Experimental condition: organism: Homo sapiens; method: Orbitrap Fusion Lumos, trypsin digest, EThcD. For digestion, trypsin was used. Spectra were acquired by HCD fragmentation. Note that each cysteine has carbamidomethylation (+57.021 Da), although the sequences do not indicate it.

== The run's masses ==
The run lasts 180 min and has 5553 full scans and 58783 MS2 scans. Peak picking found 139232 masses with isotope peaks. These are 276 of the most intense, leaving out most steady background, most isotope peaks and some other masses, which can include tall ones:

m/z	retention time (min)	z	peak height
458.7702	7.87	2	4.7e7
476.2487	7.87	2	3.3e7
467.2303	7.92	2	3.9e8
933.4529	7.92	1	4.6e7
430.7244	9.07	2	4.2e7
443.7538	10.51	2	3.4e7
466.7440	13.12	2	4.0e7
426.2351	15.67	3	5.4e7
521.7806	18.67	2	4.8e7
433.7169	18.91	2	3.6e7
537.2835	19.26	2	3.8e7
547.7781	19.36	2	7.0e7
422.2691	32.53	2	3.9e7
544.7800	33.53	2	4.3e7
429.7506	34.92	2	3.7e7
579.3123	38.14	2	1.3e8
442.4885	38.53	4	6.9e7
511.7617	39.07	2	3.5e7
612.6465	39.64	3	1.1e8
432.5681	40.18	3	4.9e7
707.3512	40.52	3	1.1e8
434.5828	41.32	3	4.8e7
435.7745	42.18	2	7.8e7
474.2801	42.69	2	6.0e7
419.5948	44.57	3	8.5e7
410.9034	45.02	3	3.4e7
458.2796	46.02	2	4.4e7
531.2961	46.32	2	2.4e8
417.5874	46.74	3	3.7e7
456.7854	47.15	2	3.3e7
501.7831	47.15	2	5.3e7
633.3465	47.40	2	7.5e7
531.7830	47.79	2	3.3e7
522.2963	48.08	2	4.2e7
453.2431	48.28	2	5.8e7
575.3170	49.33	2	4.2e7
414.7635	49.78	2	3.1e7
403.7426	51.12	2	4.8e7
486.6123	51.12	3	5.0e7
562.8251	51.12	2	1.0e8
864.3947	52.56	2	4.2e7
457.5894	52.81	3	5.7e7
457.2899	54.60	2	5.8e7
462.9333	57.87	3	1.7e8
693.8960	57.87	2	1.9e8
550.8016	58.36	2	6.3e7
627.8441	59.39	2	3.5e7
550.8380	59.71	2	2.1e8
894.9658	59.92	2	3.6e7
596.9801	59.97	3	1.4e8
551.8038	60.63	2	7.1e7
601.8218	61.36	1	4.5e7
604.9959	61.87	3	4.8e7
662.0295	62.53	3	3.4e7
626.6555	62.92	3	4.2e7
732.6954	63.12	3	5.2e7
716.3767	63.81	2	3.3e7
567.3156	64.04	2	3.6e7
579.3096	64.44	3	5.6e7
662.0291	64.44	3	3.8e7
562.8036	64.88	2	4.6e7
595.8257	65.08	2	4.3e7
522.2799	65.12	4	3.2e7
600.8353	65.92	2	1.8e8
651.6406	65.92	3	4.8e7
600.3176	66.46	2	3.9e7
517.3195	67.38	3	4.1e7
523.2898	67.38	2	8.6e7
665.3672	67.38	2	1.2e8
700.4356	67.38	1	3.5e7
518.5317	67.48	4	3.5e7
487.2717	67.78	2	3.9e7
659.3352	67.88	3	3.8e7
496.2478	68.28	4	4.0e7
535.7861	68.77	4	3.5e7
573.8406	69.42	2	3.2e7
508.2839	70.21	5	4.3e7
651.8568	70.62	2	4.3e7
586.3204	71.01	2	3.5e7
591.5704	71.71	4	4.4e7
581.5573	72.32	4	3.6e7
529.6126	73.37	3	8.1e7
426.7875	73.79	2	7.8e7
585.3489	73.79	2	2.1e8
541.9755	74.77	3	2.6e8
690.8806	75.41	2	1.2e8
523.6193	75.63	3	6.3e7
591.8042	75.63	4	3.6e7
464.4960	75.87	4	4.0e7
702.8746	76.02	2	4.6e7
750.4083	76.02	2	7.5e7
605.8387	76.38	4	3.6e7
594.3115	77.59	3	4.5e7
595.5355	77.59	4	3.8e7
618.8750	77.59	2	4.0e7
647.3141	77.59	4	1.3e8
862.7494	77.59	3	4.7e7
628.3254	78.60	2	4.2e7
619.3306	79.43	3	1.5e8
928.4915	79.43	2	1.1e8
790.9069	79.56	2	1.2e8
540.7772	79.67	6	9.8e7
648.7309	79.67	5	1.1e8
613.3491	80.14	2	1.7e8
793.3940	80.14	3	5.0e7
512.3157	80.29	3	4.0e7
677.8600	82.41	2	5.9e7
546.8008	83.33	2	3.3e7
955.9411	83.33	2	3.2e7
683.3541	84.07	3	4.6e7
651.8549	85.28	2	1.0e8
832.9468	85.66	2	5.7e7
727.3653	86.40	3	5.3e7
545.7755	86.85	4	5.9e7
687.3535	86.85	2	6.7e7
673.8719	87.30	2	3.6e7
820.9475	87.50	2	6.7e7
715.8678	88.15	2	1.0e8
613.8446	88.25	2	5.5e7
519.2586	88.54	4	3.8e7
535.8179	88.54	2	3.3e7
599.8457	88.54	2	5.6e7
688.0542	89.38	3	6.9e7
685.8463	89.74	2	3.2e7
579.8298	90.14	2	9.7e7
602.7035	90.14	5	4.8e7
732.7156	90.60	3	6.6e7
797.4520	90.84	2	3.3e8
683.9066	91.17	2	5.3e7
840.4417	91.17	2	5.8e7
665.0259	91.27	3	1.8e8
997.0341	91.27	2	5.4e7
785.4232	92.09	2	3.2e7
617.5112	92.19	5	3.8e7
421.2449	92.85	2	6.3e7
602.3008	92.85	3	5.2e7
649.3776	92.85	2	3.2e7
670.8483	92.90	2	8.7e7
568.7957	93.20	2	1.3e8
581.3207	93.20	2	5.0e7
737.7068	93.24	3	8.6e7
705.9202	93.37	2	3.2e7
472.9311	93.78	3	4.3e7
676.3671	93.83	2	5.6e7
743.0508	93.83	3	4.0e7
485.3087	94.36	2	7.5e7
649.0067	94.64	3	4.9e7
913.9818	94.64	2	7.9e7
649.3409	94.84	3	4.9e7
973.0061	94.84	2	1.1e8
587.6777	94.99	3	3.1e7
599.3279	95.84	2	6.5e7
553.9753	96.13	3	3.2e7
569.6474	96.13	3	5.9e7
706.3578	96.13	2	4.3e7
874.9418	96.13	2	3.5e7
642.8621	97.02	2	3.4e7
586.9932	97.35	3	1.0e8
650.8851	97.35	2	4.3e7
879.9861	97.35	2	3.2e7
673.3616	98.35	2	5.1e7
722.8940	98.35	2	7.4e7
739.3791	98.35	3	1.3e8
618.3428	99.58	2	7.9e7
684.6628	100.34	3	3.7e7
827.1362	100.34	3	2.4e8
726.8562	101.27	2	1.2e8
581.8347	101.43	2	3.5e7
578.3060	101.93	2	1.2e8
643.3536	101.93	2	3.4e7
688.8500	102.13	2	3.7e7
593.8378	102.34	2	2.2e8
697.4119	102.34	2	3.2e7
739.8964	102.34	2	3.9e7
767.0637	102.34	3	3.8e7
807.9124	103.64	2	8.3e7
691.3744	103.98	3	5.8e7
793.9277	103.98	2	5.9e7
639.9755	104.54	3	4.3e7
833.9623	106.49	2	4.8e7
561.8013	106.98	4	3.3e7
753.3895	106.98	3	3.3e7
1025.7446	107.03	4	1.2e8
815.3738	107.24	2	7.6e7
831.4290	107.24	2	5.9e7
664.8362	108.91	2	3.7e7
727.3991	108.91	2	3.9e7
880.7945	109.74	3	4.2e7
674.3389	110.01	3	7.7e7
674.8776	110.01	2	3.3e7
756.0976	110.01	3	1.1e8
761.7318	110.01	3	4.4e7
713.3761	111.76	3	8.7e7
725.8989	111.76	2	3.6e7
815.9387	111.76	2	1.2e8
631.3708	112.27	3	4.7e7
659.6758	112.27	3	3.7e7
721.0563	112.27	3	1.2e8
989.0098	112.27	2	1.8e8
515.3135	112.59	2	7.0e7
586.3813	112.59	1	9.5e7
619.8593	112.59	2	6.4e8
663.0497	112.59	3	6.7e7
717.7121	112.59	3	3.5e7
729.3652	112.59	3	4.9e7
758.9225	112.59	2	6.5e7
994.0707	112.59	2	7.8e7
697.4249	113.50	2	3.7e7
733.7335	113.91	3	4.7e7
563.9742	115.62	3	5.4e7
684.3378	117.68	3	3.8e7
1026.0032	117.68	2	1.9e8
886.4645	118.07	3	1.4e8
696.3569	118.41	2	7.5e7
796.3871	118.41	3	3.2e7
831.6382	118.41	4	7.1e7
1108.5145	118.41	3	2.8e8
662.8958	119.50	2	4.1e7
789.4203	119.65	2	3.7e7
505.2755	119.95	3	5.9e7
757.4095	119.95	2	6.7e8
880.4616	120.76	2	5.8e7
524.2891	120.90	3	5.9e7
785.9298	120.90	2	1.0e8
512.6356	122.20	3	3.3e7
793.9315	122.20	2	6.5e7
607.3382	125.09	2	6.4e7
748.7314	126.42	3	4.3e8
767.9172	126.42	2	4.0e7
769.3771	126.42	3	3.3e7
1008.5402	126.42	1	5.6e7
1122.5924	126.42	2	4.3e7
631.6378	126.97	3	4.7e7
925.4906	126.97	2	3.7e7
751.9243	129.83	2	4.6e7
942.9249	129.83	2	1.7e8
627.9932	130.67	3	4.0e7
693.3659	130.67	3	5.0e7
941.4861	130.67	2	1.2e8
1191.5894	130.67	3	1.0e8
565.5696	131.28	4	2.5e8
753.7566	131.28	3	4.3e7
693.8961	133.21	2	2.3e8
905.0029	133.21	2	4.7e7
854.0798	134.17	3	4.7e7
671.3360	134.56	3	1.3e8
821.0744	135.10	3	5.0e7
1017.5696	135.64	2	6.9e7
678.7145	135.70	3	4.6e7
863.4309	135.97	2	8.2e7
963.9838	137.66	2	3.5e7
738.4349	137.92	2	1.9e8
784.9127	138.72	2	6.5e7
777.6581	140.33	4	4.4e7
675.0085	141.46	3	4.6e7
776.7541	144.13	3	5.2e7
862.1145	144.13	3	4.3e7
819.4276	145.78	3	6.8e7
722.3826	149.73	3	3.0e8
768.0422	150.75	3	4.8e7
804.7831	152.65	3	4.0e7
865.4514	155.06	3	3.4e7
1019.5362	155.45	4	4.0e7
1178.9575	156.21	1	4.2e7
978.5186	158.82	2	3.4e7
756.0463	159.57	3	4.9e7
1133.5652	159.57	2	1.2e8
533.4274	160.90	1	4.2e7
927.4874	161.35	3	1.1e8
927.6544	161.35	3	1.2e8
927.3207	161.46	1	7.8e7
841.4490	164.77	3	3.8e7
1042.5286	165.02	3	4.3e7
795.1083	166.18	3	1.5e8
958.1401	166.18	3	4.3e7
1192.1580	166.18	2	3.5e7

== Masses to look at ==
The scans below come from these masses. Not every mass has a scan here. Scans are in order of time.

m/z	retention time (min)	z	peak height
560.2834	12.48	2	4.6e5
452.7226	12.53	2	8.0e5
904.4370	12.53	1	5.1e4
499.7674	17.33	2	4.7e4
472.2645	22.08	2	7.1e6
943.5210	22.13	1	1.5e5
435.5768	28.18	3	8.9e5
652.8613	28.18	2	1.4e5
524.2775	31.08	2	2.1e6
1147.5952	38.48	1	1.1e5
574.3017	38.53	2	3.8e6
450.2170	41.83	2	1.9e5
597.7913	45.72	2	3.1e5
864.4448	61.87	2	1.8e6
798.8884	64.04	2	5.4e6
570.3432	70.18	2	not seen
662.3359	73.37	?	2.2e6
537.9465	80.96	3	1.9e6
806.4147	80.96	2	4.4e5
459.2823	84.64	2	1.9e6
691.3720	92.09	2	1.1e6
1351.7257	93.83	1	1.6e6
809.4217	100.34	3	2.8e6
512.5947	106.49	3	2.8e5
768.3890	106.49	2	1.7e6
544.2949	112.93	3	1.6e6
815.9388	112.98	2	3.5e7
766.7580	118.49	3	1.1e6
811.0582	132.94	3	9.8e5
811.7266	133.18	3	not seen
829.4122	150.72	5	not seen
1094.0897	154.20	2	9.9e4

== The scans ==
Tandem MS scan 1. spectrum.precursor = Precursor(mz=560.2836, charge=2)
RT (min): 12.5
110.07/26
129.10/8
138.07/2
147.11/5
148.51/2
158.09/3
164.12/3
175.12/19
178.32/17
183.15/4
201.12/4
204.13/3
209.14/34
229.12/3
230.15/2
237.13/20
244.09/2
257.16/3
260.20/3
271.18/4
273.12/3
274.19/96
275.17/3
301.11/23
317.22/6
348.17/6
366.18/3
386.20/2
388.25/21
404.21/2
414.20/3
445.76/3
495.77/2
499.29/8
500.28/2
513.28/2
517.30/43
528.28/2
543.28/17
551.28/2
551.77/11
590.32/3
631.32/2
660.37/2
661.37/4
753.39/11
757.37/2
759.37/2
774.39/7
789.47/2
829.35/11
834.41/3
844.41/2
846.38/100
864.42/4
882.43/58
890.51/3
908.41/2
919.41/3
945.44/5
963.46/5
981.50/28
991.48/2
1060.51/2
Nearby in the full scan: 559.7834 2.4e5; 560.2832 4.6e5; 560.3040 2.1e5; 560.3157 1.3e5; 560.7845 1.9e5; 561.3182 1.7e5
Putative peptide: REVQMSDVR
Match confidence: 99%
Ions assigned: b7+ (846.38), y2+ (274.19), y1+ (175.12), p-NH3++ (551.77), b7-NH3+ (829.35), y8+ (963.46), b8+ (945.44), y1-NH3+ (158.09), b6++ (366.18), y7+ (834.41), y2-NH3+ (257.16), b4+ (513.28), p-H2O++ (551.28)

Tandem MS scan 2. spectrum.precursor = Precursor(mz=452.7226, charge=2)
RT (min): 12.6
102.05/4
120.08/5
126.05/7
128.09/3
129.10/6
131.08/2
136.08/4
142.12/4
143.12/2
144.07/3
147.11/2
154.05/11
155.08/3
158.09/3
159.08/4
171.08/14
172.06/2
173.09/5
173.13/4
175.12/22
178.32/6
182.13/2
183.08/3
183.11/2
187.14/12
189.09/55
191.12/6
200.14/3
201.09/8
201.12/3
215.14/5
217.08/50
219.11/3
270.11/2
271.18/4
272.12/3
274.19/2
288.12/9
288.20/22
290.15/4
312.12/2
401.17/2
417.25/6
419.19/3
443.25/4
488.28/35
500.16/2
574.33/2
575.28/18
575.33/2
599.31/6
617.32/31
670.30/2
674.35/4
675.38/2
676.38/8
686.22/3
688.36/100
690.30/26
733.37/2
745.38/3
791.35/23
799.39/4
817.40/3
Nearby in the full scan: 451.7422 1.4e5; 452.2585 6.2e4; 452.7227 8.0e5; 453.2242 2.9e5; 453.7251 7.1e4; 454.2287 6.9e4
Putative peptide: SEAEAELR
Match confidence: 99%
Ions assigned: y6+ (688.36), a2+ (189.09), b2+ (217.08), y4+ (488.28), y5+ (617.32), y1+ (175.12), y2+ (288.20), b3+ (288.12), internal EA (201.09), y3+ (417.25), y5-H2O+ (599.31), internal EA-CO (173.09), imm. E (102.05), y7-H2O+ (799.39), y2-NH3+ (271.18), y7+ (817.40), internal EA-H2O (183.08), internal AEA (272.12), y1-NH3+ (158.09), internal EAEA (401.17), b3-H2O+ (270.11)

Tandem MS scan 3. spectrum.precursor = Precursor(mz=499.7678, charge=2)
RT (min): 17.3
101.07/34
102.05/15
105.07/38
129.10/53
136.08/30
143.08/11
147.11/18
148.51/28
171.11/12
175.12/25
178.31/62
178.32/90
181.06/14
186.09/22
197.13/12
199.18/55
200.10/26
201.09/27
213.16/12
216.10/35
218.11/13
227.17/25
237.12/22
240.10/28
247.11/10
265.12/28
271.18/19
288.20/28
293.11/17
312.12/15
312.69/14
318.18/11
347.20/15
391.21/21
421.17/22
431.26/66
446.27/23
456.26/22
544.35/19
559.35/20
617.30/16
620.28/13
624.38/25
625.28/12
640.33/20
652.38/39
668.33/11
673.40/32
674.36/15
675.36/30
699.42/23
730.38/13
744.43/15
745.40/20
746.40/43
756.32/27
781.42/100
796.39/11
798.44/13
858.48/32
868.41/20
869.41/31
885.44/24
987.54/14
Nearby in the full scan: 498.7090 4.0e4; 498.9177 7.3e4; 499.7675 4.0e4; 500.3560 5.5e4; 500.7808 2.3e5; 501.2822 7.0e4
Putative peptide: LGERPVEQA
Match confidence: 75%
Also possible: anything else (25%)
Ions assigned: b7+ (781.42), b6+ (652.38), imm. Q (101.07), y2-NH3+ (201.09), y2-H2O+ (200.10), a6+ (624.38), y8+ (885.44), b4+ (456.26), b7++ (391.21), y8-NH3+ (868.41), imm. E (102.05), y2+ (218.11), b2+ (171.11), b6-NH3++ (318.18)

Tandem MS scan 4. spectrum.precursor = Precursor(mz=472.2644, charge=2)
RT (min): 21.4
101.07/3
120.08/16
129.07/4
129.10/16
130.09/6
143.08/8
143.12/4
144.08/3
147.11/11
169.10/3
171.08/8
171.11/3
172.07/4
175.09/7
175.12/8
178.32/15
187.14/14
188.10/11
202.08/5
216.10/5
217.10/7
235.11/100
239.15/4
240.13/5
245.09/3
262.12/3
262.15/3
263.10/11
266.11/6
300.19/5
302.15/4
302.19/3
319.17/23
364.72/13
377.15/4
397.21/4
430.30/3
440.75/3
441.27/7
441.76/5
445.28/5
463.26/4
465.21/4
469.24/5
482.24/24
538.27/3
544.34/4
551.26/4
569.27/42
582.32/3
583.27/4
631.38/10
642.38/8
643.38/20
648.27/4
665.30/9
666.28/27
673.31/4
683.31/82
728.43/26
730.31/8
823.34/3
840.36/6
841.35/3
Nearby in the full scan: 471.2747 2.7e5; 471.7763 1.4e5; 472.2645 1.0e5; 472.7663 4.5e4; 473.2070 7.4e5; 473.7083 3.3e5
Putative peptide: NTPSVANIK
Match confidence: 90%
Ions assigned: y7+ (728.43), y1-H2O+ (129.10), y7++ (364.72), a2+ (188.10), y1+ (147.11), y6+ (631.38), y1-NH3+ (130.09), y4+ (445.28), b2+ (216.10), p-H2O++ (463.26), y5+ (544.34)
Probable co-eluting peptide: DFNSYGSR, 2+, precursor 473.21. Ions: y1+ (175.12), y2+ (262.15), b2+ (263.10), y3+ (319.17), b3+ (377.15), y4+ (482.24), y5+ (569.27), y6+ (683.31)

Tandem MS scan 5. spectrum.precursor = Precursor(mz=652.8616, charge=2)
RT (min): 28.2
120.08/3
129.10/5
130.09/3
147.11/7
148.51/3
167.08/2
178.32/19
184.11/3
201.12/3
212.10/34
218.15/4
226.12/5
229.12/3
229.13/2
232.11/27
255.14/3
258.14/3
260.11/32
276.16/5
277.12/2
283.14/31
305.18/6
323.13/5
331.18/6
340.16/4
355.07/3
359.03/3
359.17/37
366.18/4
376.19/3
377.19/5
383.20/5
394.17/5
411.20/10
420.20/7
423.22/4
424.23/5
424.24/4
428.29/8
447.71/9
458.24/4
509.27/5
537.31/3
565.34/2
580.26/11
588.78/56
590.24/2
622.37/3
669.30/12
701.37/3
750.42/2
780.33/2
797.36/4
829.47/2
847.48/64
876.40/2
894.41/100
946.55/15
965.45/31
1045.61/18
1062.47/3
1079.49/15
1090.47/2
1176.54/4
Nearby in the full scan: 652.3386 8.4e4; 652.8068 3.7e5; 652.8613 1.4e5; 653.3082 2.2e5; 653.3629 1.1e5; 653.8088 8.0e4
Putative peptide: CVVVPQGHPLAK
Match confidence: 99%
Ions assigned: y8+ (847.48), b3+ (359.17), b2+ (260.11), internal PQG (283.14), a2+ (232.11), y10+ (1045.61), y9+ (946.55), y4+ (428.29), internal PQGH (420.20), y1+ (147.11), a3+ (331.18), y1-H2O+ (129.10), b4+ (458.24), y8++ (424.24), y2+ (218.15), y6+ (622.37), y2-NH3+ (201.12), y1-NH3+ (130.09), y5+ (565.34), y7+ (750.42)
Probable co-eluting peptide: GAPNAPQCGFSAK, 2+, precursor 652.81. Ions: b3+ (226.12), y3+ (305.18), b4+ (340.16), b5+ (411.20), y5+ (509.27), y6+ (669.30), y7+ (797.36), y8+ (894.41), y9+ (965.45), y10+ (1079.49), y11+ (1176.54)

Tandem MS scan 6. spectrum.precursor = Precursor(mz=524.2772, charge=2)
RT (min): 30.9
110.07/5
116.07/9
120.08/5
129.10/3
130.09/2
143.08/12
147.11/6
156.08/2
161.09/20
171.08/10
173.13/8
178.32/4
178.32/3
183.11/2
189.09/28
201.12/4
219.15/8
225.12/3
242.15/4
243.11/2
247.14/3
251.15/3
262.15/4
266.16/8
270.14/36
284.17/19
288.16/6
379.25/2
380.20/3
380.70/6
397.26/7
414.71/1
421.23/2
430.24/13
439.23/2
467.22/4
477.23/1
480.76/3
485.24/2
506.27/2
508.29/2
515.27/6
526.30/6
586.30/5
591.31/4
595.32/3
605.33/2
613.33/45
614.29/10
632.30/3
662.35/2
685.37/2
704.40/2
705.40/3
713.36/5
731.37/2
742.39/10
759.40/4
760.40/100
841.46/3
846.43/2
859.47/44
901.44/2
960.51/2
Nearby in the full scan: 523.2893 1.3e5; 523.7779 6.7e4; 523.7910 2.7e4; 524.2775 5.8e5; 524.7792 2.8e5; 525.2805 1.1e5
Putative peptide: STVFSELHK
Match confidence: 99%
Ions assigned: y6+ (760.40), y5+ (613.33), y7+ (859.47), b3-H2O+ (270.14), b2+ (189.09), a2+ (161.09), y2+ (284.17), y7++ (430.24), b2-H2O+ (171.08), y6-H2O+ (742.39), internal VF-CO (219.15), internal TV-CO (173.13), y2-H2O+ (266.16), y3+ (397.26), b3+ (288.16), y1+ (147.11), y6++ (380.70), y4+ (526.30), p-H2O++ (515.27), imm. F (120.08), imm. H (110.07), internal TV (201.12), internal SELH (467.22), y5-H2O+ (595.32), y7-H2O+ (841.46), y8++ (480.76), y1-H2O+ (129.10), internal VF (247.14), internal LH (251.15), y1-NH3+ (130.09), internal TV-H2O (183.11), y7-H2O++ (421.23), b8+ (901.44), y8+ (960.51), y4-H2O+ (508.29), y3-H2O+ (379.25), internal FSEL (477.23)

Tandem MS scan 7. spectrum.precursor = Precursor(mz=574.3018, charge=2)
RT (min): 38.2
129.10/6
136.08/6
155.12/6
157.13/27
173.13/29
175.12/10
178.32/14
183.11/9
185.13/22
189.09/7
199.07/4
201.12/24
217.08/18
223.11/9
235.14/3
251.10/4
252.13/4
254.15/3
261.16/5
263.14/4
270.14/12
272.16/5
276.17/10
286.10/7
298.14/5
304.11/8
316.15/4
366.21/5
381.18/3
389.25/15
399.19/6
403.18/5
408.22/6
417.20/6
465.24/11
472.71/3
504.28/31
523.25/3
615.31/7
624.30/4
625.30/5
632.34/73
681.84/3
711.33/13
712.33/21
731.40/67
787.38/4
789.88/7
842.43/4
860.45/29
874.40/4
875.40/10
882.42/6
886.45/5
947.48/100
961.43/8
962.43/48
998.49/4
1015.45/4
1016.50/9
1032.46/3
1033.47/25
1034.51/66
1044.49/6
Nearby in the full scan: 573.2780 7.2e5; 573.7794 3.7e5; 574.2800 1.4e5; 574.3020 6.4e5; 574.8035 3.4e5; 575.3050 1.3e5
Putative peptide: LSSEVQDITR
Match confidence: 99%
Ions assigned: y8+ (947.48), y5+ (632.34), y6+ (731.40), y9+ (1034.51), y4+ (504.28), a2+ (173.13), y7+ (860.45), b2+ (201.12), internal SE (217.08), y3+ (389.25), b3-H2O+ (270.14), y8-H2O++ (465.24), y2+ (276.17), y1+ (175.12), b2-H2O+ (183.11), y9-H2O+ (1016.50), internal SSE (304.11), y5-NH3+ (615.31), internal SSE-H2O (286.10), internal SE-CO (189.09), b4+ (417.20), b4-H2O+ (399.19), internal SEV-H2O (298.14), y6++ (366.21), internal SSEV (403.18), internal SEV (316.15), internal SE-H2O (199.07), y7-H2O+ (842.43)
Probable co-eluting peptide: IASYSTDFNK, 2+, precursor 573.28. Ions: b2+ (185.13), y2+ (261.16), b3+ (272.16), y3+ (408.22), y4+ (523.25), y5+ (624.30), y6+ (711.33), y7+ (874.40), y8+ (961.43), y9+ (1032.46)

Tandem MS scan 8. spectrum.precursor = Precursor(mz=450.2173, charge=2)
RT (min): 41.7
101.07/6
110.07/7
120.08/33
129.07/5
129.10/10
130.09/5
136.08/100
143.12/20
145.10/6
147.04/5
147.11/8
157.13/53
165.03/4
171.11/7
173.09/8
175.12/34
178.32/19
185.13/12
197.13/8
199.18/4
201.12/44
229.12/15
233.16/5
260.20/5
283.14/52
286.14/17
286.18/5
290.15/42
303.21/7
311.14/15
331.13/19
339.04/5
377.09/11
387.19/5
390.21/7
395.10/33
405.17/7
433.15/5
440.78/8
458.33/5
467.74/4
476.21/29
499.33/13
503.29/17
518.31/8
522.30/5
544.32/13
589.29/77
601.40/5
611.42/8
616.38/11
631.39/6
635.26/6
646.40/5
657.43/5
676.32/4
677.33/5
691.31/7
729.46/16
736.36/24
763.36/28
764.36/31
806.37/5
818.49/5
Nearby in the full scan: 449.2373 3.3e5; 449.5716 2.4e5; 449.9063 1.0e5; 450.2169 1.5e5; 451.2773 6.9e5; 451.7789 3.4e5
Putative peptide: YFLADDR
Match confidence: 98%
Ions assigned: imm. Y (136.08), y5+ (589.29), internal LA-CO (157.13), a2+ (283.14), y2+ (290.15), y1+ (175.12), imm. F (120.08), y4+ (476.21), y6+ (736.36), b2+ (311.14), internal LA (185.13), y3+ (405.17)

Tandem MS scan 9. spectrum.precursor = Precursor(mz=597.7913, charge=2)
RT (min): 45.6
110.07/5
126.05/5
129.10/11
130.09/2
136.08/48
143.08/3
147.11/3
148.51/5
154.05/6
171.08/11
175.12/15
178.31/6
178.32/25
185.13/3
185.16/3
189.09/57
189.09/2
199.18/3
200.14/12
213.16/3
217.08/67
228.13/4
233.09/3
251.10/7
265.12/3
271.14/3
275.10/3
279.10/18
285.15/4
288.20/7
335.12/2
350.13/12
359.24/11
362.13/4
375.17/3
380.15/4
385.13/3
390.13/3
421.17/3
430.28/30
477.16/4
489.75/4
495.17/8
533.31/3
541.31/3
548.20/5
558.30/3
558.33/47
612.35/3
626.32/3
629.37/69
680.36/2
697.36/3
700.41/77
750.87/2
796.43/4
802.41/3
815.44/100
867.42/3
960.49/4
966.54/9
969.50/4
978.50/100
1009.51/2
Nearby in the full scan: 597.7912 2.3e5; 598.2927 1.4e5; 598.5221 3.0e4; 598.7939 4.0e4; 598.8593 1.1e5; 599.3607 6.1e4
Putative peptide: SEYDAAQAALR
Match confidence: 99%
Ions assigned: y8+ (815.44), y9+ (978.50), y7+ (700.41), y6+ (629.37), b2+ (217.08), a2+ (189.09), imm. Y (136.08), y5+ (558.33), y4+ (430.28), internal YD (279.10), y1+ (175.12), internal YDA (350.13), y3+ (359.24), b4+ (495.17), internal YD-CO (251.10), y2+ (288.20), b5-H2O+ (548.20), y9++ (489.75), b3-H2O+ (362.13), b3+ (380.15), y9-H2O+ (960.49), b4-H2O+ (477.16), internal AAQ (271.14), y5-NH3+ (541.31), internal YDAA (421.17), internal AL (185.13), y6-NH3+ (612.35), internal AA (143.08)

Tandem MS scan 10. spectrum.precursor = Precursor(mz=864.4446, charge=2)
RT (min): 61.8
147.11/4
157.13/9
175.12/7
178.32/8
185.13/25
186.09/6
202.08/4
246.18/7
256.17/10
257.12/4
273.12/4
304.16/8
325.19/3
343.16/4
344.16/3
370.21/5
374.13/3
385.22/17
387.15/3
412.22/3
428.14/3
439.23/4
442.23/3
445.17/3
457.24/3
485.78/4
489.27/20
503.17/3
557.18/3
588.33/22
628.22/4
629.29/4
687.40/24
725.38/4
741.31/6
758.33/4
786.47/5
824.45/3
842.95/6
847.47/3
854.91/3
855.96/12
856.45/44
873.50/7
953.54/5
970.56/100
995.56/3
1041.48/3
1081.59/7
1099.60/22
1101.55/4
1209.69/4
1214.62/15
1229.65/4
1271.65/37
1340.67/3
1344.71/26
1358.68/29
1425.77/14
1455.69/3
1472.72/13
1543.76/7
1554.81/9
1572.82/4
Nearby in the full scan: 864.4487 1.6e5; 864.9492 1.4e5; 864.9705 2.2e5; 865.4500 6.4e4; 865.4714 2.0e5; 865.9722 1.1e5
Putative peptide: IAANSGDEPSVVVNEVK
Match confidence: 99%
Ions assigned: y9+ (970.56), y12+ (1271.65), y13+ (1358.68), b2+ (185.13), y6+ (687.40), y10+ (1099.60), y5+ (588.33), y4+ (489.27), y11+ (1214.62), y14+ (1472.72), b3+ (256.17), a2+ (157.13), y10-H2O+ (1081.59), y8+ (873.50), y15+ (1543.76), y2+ (246.18), b8-NH3+ (741.31), internal AN (186.09), b4+ (370.21), y7+ (786.47), y1+ (147.11), b7+ (629.29), b8+ (758.33), internal VNE (343.16), b5-H2O+ (439.23), y9++ (485.78), internal AAN (257.12), internal NS (202.08), internal ANS (273.12), b5+ (457.24), y13-H2O+ (1340.67), internal AANS (344.16), y14-NH3+ (1455.69), internal VVNE (442.23), internal NSGD (374.13), b11+ (1041.48)

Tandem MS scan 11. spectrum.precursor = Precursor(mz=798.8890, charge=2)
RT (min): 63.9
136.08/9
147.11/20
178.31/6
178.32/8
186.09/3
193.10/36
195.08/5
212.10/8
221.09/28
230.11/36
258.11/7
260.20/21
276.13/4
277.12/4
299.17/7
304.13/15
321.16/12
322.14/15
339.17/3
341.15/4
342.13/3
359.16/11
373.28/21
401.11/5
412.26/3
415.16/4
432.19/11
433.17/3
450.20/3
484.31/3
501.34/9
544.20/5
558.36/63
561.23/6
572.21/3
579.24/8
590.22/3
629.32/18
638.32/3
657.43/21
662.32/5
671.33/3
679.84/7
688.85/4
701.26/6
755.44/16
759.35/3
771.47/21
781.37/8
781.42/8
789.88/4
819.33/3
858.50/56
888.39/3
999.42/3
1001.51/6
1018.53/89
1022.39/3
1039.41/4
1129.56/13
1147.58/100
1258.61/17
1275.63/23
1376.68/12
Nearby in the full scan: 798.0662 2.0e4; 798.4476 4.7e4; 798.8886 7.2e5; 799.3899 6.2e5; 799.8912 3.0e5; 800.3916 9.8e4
Putative peptide: GYTQECSNVGQLLK
Match confidence: 99%
Ions assigned: y10+ (1147.58), y9+ (1018.53), y5+ (558.36), y8+ (858.50), internal TQ (230.11), a2+ (193.10), b2+ (221.09), y11+ (1275.63), y3+ (373.28), y2+ (260.20), y7+ (771.47), y6+ (657.43), y1+ (147.11), y11-H2O++ (629.32), y11-NH3+ (1258.61), b3-H2O+ (304.13), b3+ (322.14), y10-H2O+ (1129.56), y12+ (1376.68), internal TQE (359.16), b4-H2O+ (432.19), imm. Y (136.08), y4+ (501.34), internal TQ-H2O (212.10), b5+ (579.24), internal GQL (299.17), internal QE (258.11), y12-H2O++ (679.84), y9-NH3+ (1001.51), b5-H2O+ (561.23), y12++ (688.85), b9+ (1039.41), p-H2O++ (789.88), internal TQE-H2O (341.15), internal GQ (186.09), b4+ (450.20), b4-NH3+ (433.17), b9-NH3+ (1022.39), y11++ (638.32), y4-NH3+ (484.31), internal GQLL (412.26)

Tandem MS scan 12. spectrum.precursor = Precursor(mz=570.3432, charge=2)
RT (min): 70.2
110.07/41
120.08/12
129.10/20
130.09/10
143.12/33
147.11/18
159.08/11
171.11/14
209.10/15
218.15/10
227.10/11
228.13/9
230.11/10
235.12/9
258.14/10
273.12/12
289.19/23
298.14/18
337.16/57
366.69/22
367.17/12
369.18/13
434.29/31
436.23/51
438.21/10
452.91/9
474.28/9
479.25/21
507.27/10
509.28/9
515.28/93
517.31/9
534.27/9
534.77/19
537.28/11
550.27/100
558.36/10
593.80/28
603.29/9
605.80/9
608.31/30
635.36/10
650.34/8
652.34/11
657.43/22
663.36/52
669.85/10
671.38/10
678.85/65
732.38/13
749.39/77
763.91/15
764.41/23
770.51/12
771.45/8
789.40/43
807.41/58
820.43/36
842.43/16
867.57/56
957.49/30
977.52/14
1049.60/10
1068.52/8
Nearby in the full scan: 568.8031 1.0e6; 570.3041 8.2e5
Putative peptide: TGNPLVQAIVK
Match confidence: 90%
Ions assigned: y8+ (867.57), y8++ (434.29), y6+ (657.43), y1-H2O+ (129.10), y1+ (147.11), y7+ (770.51), b3+ (273.12), b2+ (159.08), y5+ (558.36), y1-NH3+ (130.09)

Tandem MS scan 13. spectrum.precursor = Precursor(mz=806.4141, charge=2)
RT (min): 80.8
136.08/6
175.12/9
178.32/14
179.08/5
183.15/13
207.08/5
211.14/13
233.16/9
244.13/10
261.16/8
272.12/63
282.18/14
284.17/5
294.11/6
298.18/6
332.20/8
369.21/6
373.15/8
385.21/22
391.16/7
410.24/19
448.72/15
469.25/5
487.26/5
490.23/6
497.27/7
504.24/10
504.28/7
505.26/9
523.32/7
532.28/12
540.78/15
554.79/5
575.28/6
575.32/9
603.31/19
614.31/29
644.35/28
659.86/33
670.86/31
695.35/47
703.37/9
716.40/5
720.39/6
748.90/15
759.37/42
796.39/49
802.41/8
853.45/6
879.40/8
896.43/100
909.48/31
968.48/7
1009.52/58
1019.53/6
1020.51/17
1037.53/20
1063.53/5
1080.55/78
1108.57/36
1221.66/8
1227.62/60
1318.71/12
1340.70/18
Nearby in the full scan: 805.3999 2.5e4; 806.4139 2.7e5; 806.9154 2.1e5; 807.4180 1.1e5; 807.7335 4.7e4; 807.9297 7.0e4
Putative peptide: DGVLFALHDNNLQR
Match confidence: 99%
Ions assigned: y7+ (896.43), y9+ (1080.55), b3+ (272.12), y10+ (1227.62), y8+ (1009.52), y6+ (759.37), y11++ (670.86), y10++ (614.31), y5+ (644.35), b4+ (385.21), b6+ (603.31), y11+ (1340.70), y7++ (448.72), y9++ (540.78), y13++ (748.90), b5+ (532.28), a3+ (244.13), y1+ (175.12), internal LF-CO (233.16), y8++ (505.26), a6+ (575.32), internal LFA (332.20), internal LF (261.16), y7-NH3+ (879.40), b9+ (968.48), a5+ (504.28), b8+ (853.45), y12++ (720.39), internal FALH (469.25), b7+ (716.40), y9-NH3+ (1063.53)

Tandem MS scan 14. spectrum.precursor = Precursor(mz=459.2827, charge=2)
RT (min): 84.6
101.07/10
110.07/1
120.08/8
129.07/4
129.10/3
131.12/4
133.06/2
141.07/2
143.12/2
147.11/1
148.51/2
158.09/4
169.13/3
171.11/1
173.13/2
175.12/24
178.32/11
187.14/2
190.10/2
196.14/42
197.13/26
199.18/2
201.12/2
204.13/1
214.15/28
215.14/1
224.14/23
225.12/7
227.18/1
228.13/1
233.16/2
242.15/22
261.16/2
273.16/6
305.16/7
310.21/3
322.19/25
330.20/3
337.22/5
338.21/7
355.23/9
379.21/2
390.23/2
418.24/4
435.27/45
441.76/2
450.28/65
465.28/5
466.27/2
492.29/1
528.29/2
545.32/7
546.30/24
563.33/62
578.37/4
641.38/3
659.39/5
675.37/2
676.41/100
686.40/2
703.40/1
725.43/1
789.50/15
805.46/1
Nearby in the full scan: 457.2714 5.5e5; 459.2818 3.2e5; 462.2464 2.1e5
Putative peptide: QLLQLFR
Match confidence: 99%
Ions assigned: y5+ (676.41), p-H2O++ (450.28), y4+ (563.33), y3+ (435.27), a2+ (214.15), y2+ (322.19), y1+ (175.12), y4-NH3+ (546.30), b2-H2O+ (224.14), b2+ (242.15), y6+ (789.50), a1+ (101.07), b3+ (355.23), imm. F (120.08), b3-NH3+ (338.21), y2-NH3+ (305.16), b2-NH3+ (225.12), y4-H2O+ (545.32), b4-H2O+ (465.28), b3-H2O+ (337.22), y5-NH3+ (659.39), b5-H2O+ (578.37), y3-NH3+ (418.24), y1-NH3+ (158.09), y5-NH3++ (330.20), b4-NH3+ (466.27), internal LF-CO (233.16), internal LL-CO (199.18), internal LF (261.16), internal LL (227.18), b6-H2O+ (725.43)

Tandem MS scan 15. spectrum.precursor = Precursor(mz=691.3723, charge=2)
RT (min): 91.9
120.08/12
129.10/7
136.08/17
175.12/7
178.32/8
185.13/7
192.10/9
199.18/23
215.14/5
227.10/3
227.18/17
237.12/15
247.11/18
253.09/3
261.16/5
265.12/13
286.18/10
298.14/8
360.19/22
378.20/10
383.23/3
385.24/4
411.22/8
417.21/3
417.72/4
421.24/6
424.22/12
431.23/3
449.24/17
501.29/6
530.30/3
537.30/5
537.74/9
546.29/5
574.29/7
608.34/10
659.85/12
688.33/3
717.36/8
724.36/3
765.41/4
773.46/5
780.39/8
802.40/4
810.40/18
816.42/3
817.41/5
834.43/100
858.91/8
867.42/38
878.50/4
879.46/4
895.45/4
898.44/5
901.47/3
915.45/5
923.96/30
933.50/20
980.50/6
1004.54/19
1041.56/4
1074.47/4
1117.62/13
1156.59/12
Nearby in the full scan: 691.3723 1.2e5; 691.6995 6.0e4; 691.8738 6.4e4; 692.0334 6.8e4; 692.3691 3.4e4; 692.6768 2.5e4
Putative peptide: YTLAVPEALYNK
Match confidence: 99%
Ions assigned: y7+ (834.43), b3-H2O+ (360.19), y8+ (933.50), y9+ (1004.54), b2-H2O+ (247.11), imm. Y (136.08), b4+ (449.24), a2+ (237.12), y10+ (1117.62), b2+ (265.12), y3+ (424.22), y5+ (608.34), internal TLA (286.18), b3+ (378.20), internal PEA (298.14), internal PEAL (411.22), y1-H2O+ (129.10), internal PEALY (574.29), internal LA (185.13), a4+ (421.24), y2+ (261.16), y7-NH3+ (817.41), internal TL (215.14), y4+ (537.30), y7++ (417.72), internal TLAV (385.24), b5-H2O+ (530.30), b4-H2O+ (431.23), internal PEALYN (688.33), internal PE (227.10), y7-H2O+ (816.42)
Probable co-eluting peptide: LIDYLVDEFKK, 2+, precursor 691.88. Ions: b2+ (227.18), y6+ (765.41), y7+ (878.50), y8+ (1041.56), y9+ (1156.59)

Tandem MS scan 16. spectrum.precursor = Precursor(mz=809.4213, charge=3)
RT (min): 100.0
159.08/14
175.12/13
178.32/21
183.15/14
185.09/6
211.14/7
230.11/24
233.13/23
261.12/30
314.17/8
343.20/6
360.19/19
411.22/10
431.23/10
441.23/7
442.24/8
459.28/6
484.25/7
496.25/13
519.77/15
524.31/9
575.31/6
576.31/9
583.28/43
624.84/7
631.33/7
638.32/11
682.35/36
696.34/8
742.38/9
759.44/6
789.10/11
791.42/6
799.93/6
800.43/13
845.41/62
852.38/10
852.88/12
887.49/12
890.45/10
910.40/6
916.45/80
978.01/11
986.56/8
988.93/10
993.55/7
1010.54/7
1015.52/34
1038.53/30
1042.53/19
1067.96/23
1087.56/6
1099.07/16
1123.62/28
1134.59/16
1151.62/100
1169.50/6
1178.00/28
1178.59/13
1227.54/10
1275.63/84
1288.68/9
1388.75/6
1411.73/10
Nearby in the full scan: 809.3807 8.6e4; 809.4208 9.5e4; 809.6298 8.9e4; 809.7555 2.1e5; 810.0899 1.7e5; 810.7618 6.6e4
Putative peptide: SAALENRPQALPYVAYVSSAYR
Match confidence: 99%
Ions assigned: b11+ (1151.62), y11+ (1275.63), y8+ (916.45), y7+ (845.41), y5+ (583.28), y6+ (682.35), y9+ (1015.52), b10+ (1038.53), internal PY (261.12), a11+ (1123.62), b3+ (230.11), internal PY-CO (233.13), y18++ (1042.53), internal PYV (360.19), y19++ (1099.07), y20++ (1134.59), b10++ (519.77), b2+ (159.08), internal LP-CO (183.15), y10+ (1178.59), y1+ (175.12), y4+ (496.25), y11++ (638.32), y17++ (978.01), internal PYVA (431.23), b13+ (1411.73), b7+ (742.38), b11++ (576.31), internal ALE (314.17), internal LP (211.14), a10+ (1010.54), b9++ (484.25), b12++ (624.84), b15++ (791.42), b4+ (343.20)

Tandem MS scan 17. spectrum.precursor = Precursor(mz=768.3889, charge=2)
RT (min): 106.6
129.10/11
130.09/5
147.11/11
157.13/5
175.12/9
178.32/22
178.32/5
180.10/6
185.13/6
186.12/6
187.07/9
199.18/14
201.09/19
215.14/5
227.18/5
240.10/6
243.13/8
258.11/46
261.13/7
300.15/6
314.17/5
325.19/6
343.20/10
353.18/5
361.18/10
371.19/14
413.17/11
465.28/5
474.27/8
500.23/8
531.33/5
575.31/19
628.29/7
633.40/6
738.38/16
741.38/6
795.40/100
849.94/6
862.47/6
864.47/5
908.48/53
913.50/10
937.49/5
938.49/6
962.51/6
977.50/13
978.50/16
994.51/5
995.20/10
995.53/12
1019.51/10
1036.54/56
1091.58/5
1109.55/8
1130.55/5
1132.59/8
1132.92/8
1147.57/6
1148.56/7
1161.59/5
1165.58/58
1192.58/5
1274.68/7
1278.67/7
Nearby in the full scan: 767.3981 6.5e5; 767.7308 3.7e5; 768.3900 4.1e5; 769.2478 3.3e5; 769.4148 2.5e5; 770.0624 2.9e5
Putative peptide: ADALEQLGYTLGER
Match confidence: 99%
Ions assigned: y7+ (795.40), y10+ (1165.58), y9+ (1036.54), y8+ (908.48), b3+ (258.11), y5+ (575.31), y6+ (738.38), b4+ (371.19), y9-NH3+ (1019.51), y3+ (361.18), a4+ (343.20), b2+ (187.07), y1+ (175.12), internal LE (243.13), b5+ (500.23), y4+ (474.27), b6+ (628.29), y11+ (1278.67), y10-NH3+ (1148.56), y10-H2O+ (1147.57), internal AL (185.13), b7+ (741.38), b3-H2O+ (240.10), internal DAL (300.15), b4-H2O+ (353.18), internal AL-CO (157.13), internal TL (215.14), internal ALE (314.17)

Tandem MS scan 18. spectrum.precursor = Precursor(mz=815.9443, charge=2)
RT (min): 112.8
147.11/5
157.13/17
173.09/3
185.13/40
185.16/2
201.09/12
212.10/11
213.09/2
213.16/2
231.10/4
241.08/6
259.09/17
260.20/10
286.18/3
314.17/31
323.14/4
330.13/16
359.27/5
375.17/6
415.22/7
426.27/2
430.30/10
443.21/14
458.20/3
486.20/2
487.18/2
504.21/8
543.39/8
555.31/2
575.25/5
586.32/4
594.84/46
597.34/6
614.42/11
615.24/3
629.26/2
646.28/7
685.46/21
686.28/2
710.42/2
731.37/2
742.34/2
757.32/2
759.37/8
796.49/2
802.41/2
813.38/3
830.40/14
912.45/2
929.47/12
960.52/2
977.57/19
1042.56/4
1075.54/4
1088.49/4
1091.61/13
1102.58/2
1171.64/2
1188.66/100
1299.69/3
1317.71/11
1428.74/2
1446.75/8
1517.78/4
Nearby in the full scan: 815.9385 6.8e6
Putative peptide: IAEEPNYEAALAVLK
Match confidence: 90%
Ions assigned: y11+ (1188.66), y11++ (594.84), b2+ (185.13), b3+ (314.17), y7+ (685.46), y9+ (977.57), a2+ (157.13), internal EE (259.09), internal AEE (330.13), b4+ (443.21), y10+ (1091.61), internal AE (201.09), y12+ (1317.71), internal PN (212.10), y6+ (614.42), y2+ (260.20), y4+ (430.30), y13+ (1446.75), y5+ (543.39), internal EPNY (504.21), a4+ (415.22), internal PNYEAA (646.28), internal EE-H2O (241.08), internal PNY (375.17), y3+ (359.27), internal PNYEA (575.25), y1+ (147.11), y14+ (1517.78), y11-NH3++ (586.32), internal EE-CO (231.10), b10+ (1088.49), y12-H2O+ (1299.69), a3+ (286.18), internal AE-CO (173.09), y11-NH3+ (1171.64), internal VL-CO (185.16), internal VL (213.16), y13-H2O+ (1428.74), y8-H2O+ (796.49)

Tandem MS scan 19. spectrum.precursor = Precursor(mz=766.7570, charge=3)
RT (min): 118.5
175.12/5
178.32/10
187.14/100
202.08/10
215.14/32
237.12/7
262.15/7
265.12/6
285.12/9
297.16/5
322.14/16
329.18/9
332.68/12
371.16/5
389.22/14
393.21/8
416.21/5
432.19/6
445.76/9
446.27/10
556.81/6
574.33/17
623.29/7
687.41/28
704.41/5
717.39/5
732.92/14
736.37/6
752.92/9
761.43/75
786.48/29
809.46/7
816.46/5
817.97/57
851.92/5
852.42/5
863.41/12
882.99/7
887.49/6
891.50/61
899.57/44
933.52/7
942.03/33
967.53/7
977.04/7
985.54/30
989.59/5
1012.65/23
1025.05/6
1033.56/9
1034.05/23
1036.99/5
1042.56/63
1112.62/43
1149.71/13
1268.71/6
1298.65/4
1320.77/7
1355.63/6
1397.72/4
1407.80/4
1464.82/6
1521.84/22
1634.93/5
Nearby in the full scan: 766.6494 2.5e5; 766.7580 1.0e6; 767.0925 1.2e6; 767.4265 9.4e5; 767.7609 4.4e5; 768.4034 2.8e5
Putative peptide: TLNSTFLGGSGNHLLVIQAISR
Match confidence: 99%
Ions assigned: a2+ (187.14), y15++ (761.43), y20++ (1042.56), y17++ (891.50), y16++ (817.97), y8+ (899.57), y18++ (942.03), b2+ (215.14), y19++ (985.54), y7+ (786.48), y6+ (687.41), y20-NH3++ (1034.05), y9+ (1012.65), y15+ (1521.84), y5+ (574.33), y14++ (732.92), y10+ (1149.71), internal NS (202.08), y4+ (446.27), y15-NH3++ (752.92), y20-H2O++ (1033.56), b3+ (329.18), y19-NH3++ (977.04), y18-NH3++ (933.52), y2+ (262.15), y17-NH3++ (882.99), y12+ (1320.77), y16-NH3++ (809.46), y14+ (1464.82), y16+ (1634.93), y13++ (704.41), b4+ (416.21), y1+ (175.12), y13+ (1407.80)

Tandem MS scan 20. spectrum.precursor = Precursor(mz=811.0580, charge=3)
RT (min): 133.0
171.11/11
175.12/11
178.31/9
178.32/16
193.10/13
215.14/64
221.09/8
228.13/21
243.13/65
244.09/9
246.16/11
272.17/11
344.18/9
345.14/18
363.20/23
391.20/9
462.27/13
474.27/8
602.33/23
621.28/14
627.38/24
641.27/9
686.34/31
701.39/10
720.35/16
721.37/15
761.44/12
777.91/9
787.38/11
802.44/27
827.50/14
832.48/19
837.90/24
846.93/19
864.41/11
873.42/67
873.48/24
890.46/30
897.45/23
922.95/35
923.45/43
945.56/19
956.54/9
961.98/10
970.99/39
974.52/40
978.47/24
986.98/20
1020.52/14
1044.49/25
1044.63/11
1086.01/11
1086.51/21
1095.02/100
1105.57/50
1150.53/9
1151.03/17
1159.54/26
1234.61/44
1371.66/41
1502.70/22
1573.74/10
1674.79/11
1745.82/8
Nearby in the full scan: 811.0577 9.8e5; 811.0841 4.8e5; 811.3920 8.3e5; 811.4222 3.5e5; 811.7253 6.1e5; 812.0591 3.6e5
Putative peptide: IETDQVATAMHEMTATVQEVAR
Match confidence: 99%
Ions assigned: y20++ (1095.02), y16++ (873.42), b2+ (243.13), a2+ (215.14), y10+ (1105.57), y11+ (1234.61), y17++ isotope (923.45), y12+ (1371.66), y9+ (974.52), y17++ (922.95), b6+ (686.34), y7+ (802.44), y21++ (1159.54), y19++ (1044.49), y18-NH3++ (978.47), y15++ (837.90), y8+ (873.48), y5+ (602.33), y13+ (1502.70), y20-NH3++ (1086.51), internal QV (228.13), y18++ (986.98), internal TDQ (345.14), y21-NH3++ (1151.03), y15+ (1674.79), y16-H2O++ (864.41), internal VA (171.11), y1+ (175.12), y14++ (787.38), y20-H2O++ (1086.01), y2+ (246.16), y14+ (1573.74), y6+ (701.39), b3+ (344.18), y21-H2O++ (1150.53), internal DQ (244.09), y4+ (474.27), y16+ (1745.82)

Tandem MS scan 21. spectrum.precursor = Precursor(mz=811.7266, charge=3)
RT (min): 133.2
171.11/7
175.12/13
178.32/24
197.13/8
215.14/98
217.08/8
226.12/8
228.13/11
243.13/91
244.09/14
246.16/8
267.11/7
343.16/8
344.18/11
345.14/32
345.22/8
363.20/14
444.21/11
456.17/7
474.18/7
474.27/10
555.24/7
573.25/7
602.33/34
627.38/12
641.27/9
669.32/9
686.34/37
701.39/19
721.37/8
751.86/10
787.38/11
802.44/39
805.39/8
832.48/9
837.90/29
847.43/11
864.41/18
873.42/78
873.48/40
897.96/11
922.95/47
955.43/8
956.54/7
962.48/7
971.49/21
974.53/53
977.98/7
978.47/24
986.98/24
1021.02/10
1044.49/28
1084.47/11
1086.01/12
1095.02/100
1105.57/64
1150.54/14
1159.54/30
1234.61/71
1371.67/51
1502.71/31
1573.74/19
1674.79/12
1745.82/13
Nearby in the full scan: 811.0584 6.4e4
Putative peptide: IETDQVATAMHEMTATVQEVAR at M+2
Match confidence: 99%
Ions assigned: y20++ (1095.02), a2+ (215.14), b2+ (243.13), y16++ (873.42), y11+ (1234.61), y10+ (1105.57), y9+ (974.53), y12+ (1371.67), y17++ (922.95), y8+ (873.48), y7+ (802.44), b6+ (686.34), y5+ (602.33), internal TDQ (345.14), y13+ (1502.71), y21++ (1159.54), y15++ (837.90), y19++ (1044.49), y18-NH3++ (978.47), y18++ (986.98), y14+ (1573.74), y6+ (701.39), y16-H2O++ (864.41), internal DQ (244.09), y21-H2O++ (1150.54), y16+ (1745.82), y1+ (175.12), y15+ (1674.79), y20-H2O++ (1086.01), internal QV (228.13), b3+ (344.18), internal TDQV (444.21), y14++ (787.38), y4+ (474.27), y13++ (751.86), internal TD (217.08), y3+ (345.22), p-NH3+++ (805.39), internal DQV (343.16), y2+ (246.16), internal HE (267.11), y18-H2O++ (977.98), internal VA (171.11), internal ETDQ (474.18)

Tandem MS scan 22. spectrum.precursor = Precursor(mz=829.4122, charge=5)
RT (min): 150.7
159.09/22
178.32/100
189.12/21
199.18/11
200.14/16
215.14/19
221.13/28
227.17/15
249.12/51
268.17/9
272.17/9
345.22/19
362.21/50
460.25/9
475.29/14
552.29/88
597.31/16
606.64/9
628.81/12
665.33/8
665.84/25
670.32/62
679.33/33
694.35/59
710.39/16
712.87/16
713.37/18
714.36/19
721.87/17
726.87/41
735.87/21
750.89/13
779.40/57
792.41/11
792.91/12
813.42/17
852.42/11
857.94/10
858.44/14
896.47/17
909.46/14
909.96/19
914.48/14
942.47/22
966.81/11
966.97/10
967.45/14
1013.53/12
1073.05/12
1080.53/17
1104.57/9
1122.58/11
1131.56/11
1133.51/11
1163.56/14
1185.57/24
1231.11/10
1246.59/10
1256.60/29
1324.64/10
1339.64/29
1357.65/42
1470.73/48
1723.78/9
Putative peptide: TFLLQDDDGQIIDAHSISAGLDYPGIGPEHAWLHDIGR
Match confidence: 99%
Ions assigned: y15+++ (552.29), y12++ (694.35), y14++ (779.40), b2+ (249.12), b3+ (362.21), a2+ (221.13), y11++ (665.84), imm. W (159.09), y16++ isotope (909.96), y3+ (345.22), y7+ (896.47), y5+ (597.31), y6+ (710.39), internal LL (227.17), y16++ (909.46), b4+ (475.29), b22++ (1163.56), y13++ (750.89), b10+ (1133.51), internal LL-CO (199.18), y17++ (966.97), y23++ (1231.11), b11+ (1246.59), y4+ (460.25), y9+ (1104.57), y16+++ (606.64), internal PGI (268.17)

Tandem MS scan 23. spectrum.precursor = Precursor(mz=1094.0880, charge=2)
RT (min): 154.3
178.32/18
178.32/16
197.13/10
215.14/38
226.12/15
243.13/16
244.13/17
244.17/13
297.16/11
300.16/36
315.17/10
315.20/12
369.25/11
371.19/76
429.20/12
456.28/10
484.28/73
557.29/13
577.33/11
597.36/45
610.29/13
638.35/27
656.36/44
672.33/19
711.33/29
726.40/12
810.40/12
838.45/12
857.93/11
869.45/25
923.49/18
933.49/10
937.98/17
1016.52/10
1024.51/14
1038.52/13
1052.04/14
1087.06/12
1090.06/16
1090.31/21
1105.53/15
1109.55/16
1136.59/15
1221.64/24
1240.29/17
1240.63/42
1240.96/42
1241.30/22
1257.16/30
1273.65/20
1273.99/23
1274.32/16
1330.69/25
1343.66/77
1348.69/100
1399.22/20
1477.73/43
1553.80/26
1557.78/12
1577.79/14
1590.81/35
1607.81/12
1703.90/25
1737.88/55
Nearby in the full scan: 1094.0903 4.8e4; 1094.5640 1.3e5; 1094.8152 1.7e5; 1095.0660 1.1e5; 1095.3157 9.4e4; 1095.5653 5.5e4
Putative peptide: DIAAIIIEPVQGEGGFYVAPK
Match confidence: 75%
Also possible: DIAAIILEPVQGEGGFYVAPK (25%)
These differ only by I and L, which have the same mass.
Ions assigned (best match): y13+ (1348.69), b4+ (371.19), b5+ (484.28), b6+ (597.36), y14+ (1477.73), b3+ (300.16), y15+ (1590.81), y16+ (1703.90), y10+ (1024.51), y2+ (244.17), y3+ (315.20), y8+ (838.45), internal IAAI (369.25), y5+ (577.33), a5+ (456.28)

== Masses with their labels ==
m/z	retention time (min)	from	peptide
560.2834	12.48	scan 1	REVQMSDVR
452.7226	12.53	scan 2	SEAEAELR
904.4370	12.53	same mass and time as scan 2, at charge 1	SEAEAELR
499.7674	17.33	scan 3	LGERPVEQA (uncertain)
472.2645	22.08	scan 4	NTPSVANIK
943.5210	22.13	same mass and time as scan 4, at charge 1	NTPSVANIK
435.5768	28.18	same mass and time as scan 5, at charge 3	CVVVPQGHPLAK
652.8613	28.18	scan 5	CVVVPQGHPLAK
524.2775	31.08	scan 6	STVFSELHK
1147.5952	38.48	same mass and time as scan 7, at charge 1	LSSEVQDITR
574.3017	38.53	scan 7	LSSEVQDITR
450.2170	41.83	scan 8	YFLADDR
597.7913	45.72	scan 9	SEYDAAQAALR
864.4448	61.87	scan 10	IAANSGDEPSVVVNEVK
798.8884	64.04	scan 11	GYTQECSNVGQLLK
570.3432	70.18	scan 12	TGNPLVQAIVK
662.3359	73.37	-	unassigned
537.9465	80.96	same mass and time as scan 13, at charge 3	DGVLFALHDNNLQR
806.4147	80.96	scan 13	DGVLFALHDNNLQR
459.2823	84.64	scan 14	QLLQLFR
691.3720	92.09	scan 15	YTLAVPEALYNK
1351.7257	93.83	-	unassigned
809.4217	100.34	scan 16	SAALENRPQALPYVAYVSSAYR
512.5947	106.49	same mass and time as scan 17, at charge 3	ADALEQLGYTLGER
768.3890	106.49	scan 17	ADALEQLGYTLGER
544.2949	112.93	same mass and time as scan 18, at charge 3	IAEEPNYEAALAVLK
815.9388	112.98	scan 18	IAEEPNYEAALAVLK
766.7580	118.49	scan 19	TLNSTFLGGSGNHLLVIQAISR
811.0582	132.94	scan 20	IETDQVATAMHEMTATVQEVAR
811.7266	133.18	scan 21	IETDQVATAMHEMTATVQEVAR at M+2
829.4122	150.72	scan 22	TFLLQDDDGQIIDAHSISAGLDYPGIGPEHAWLHDIGR
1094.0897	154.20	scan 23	DIAAIIIEPVQGEGGFYVAPK (I or L uncertain)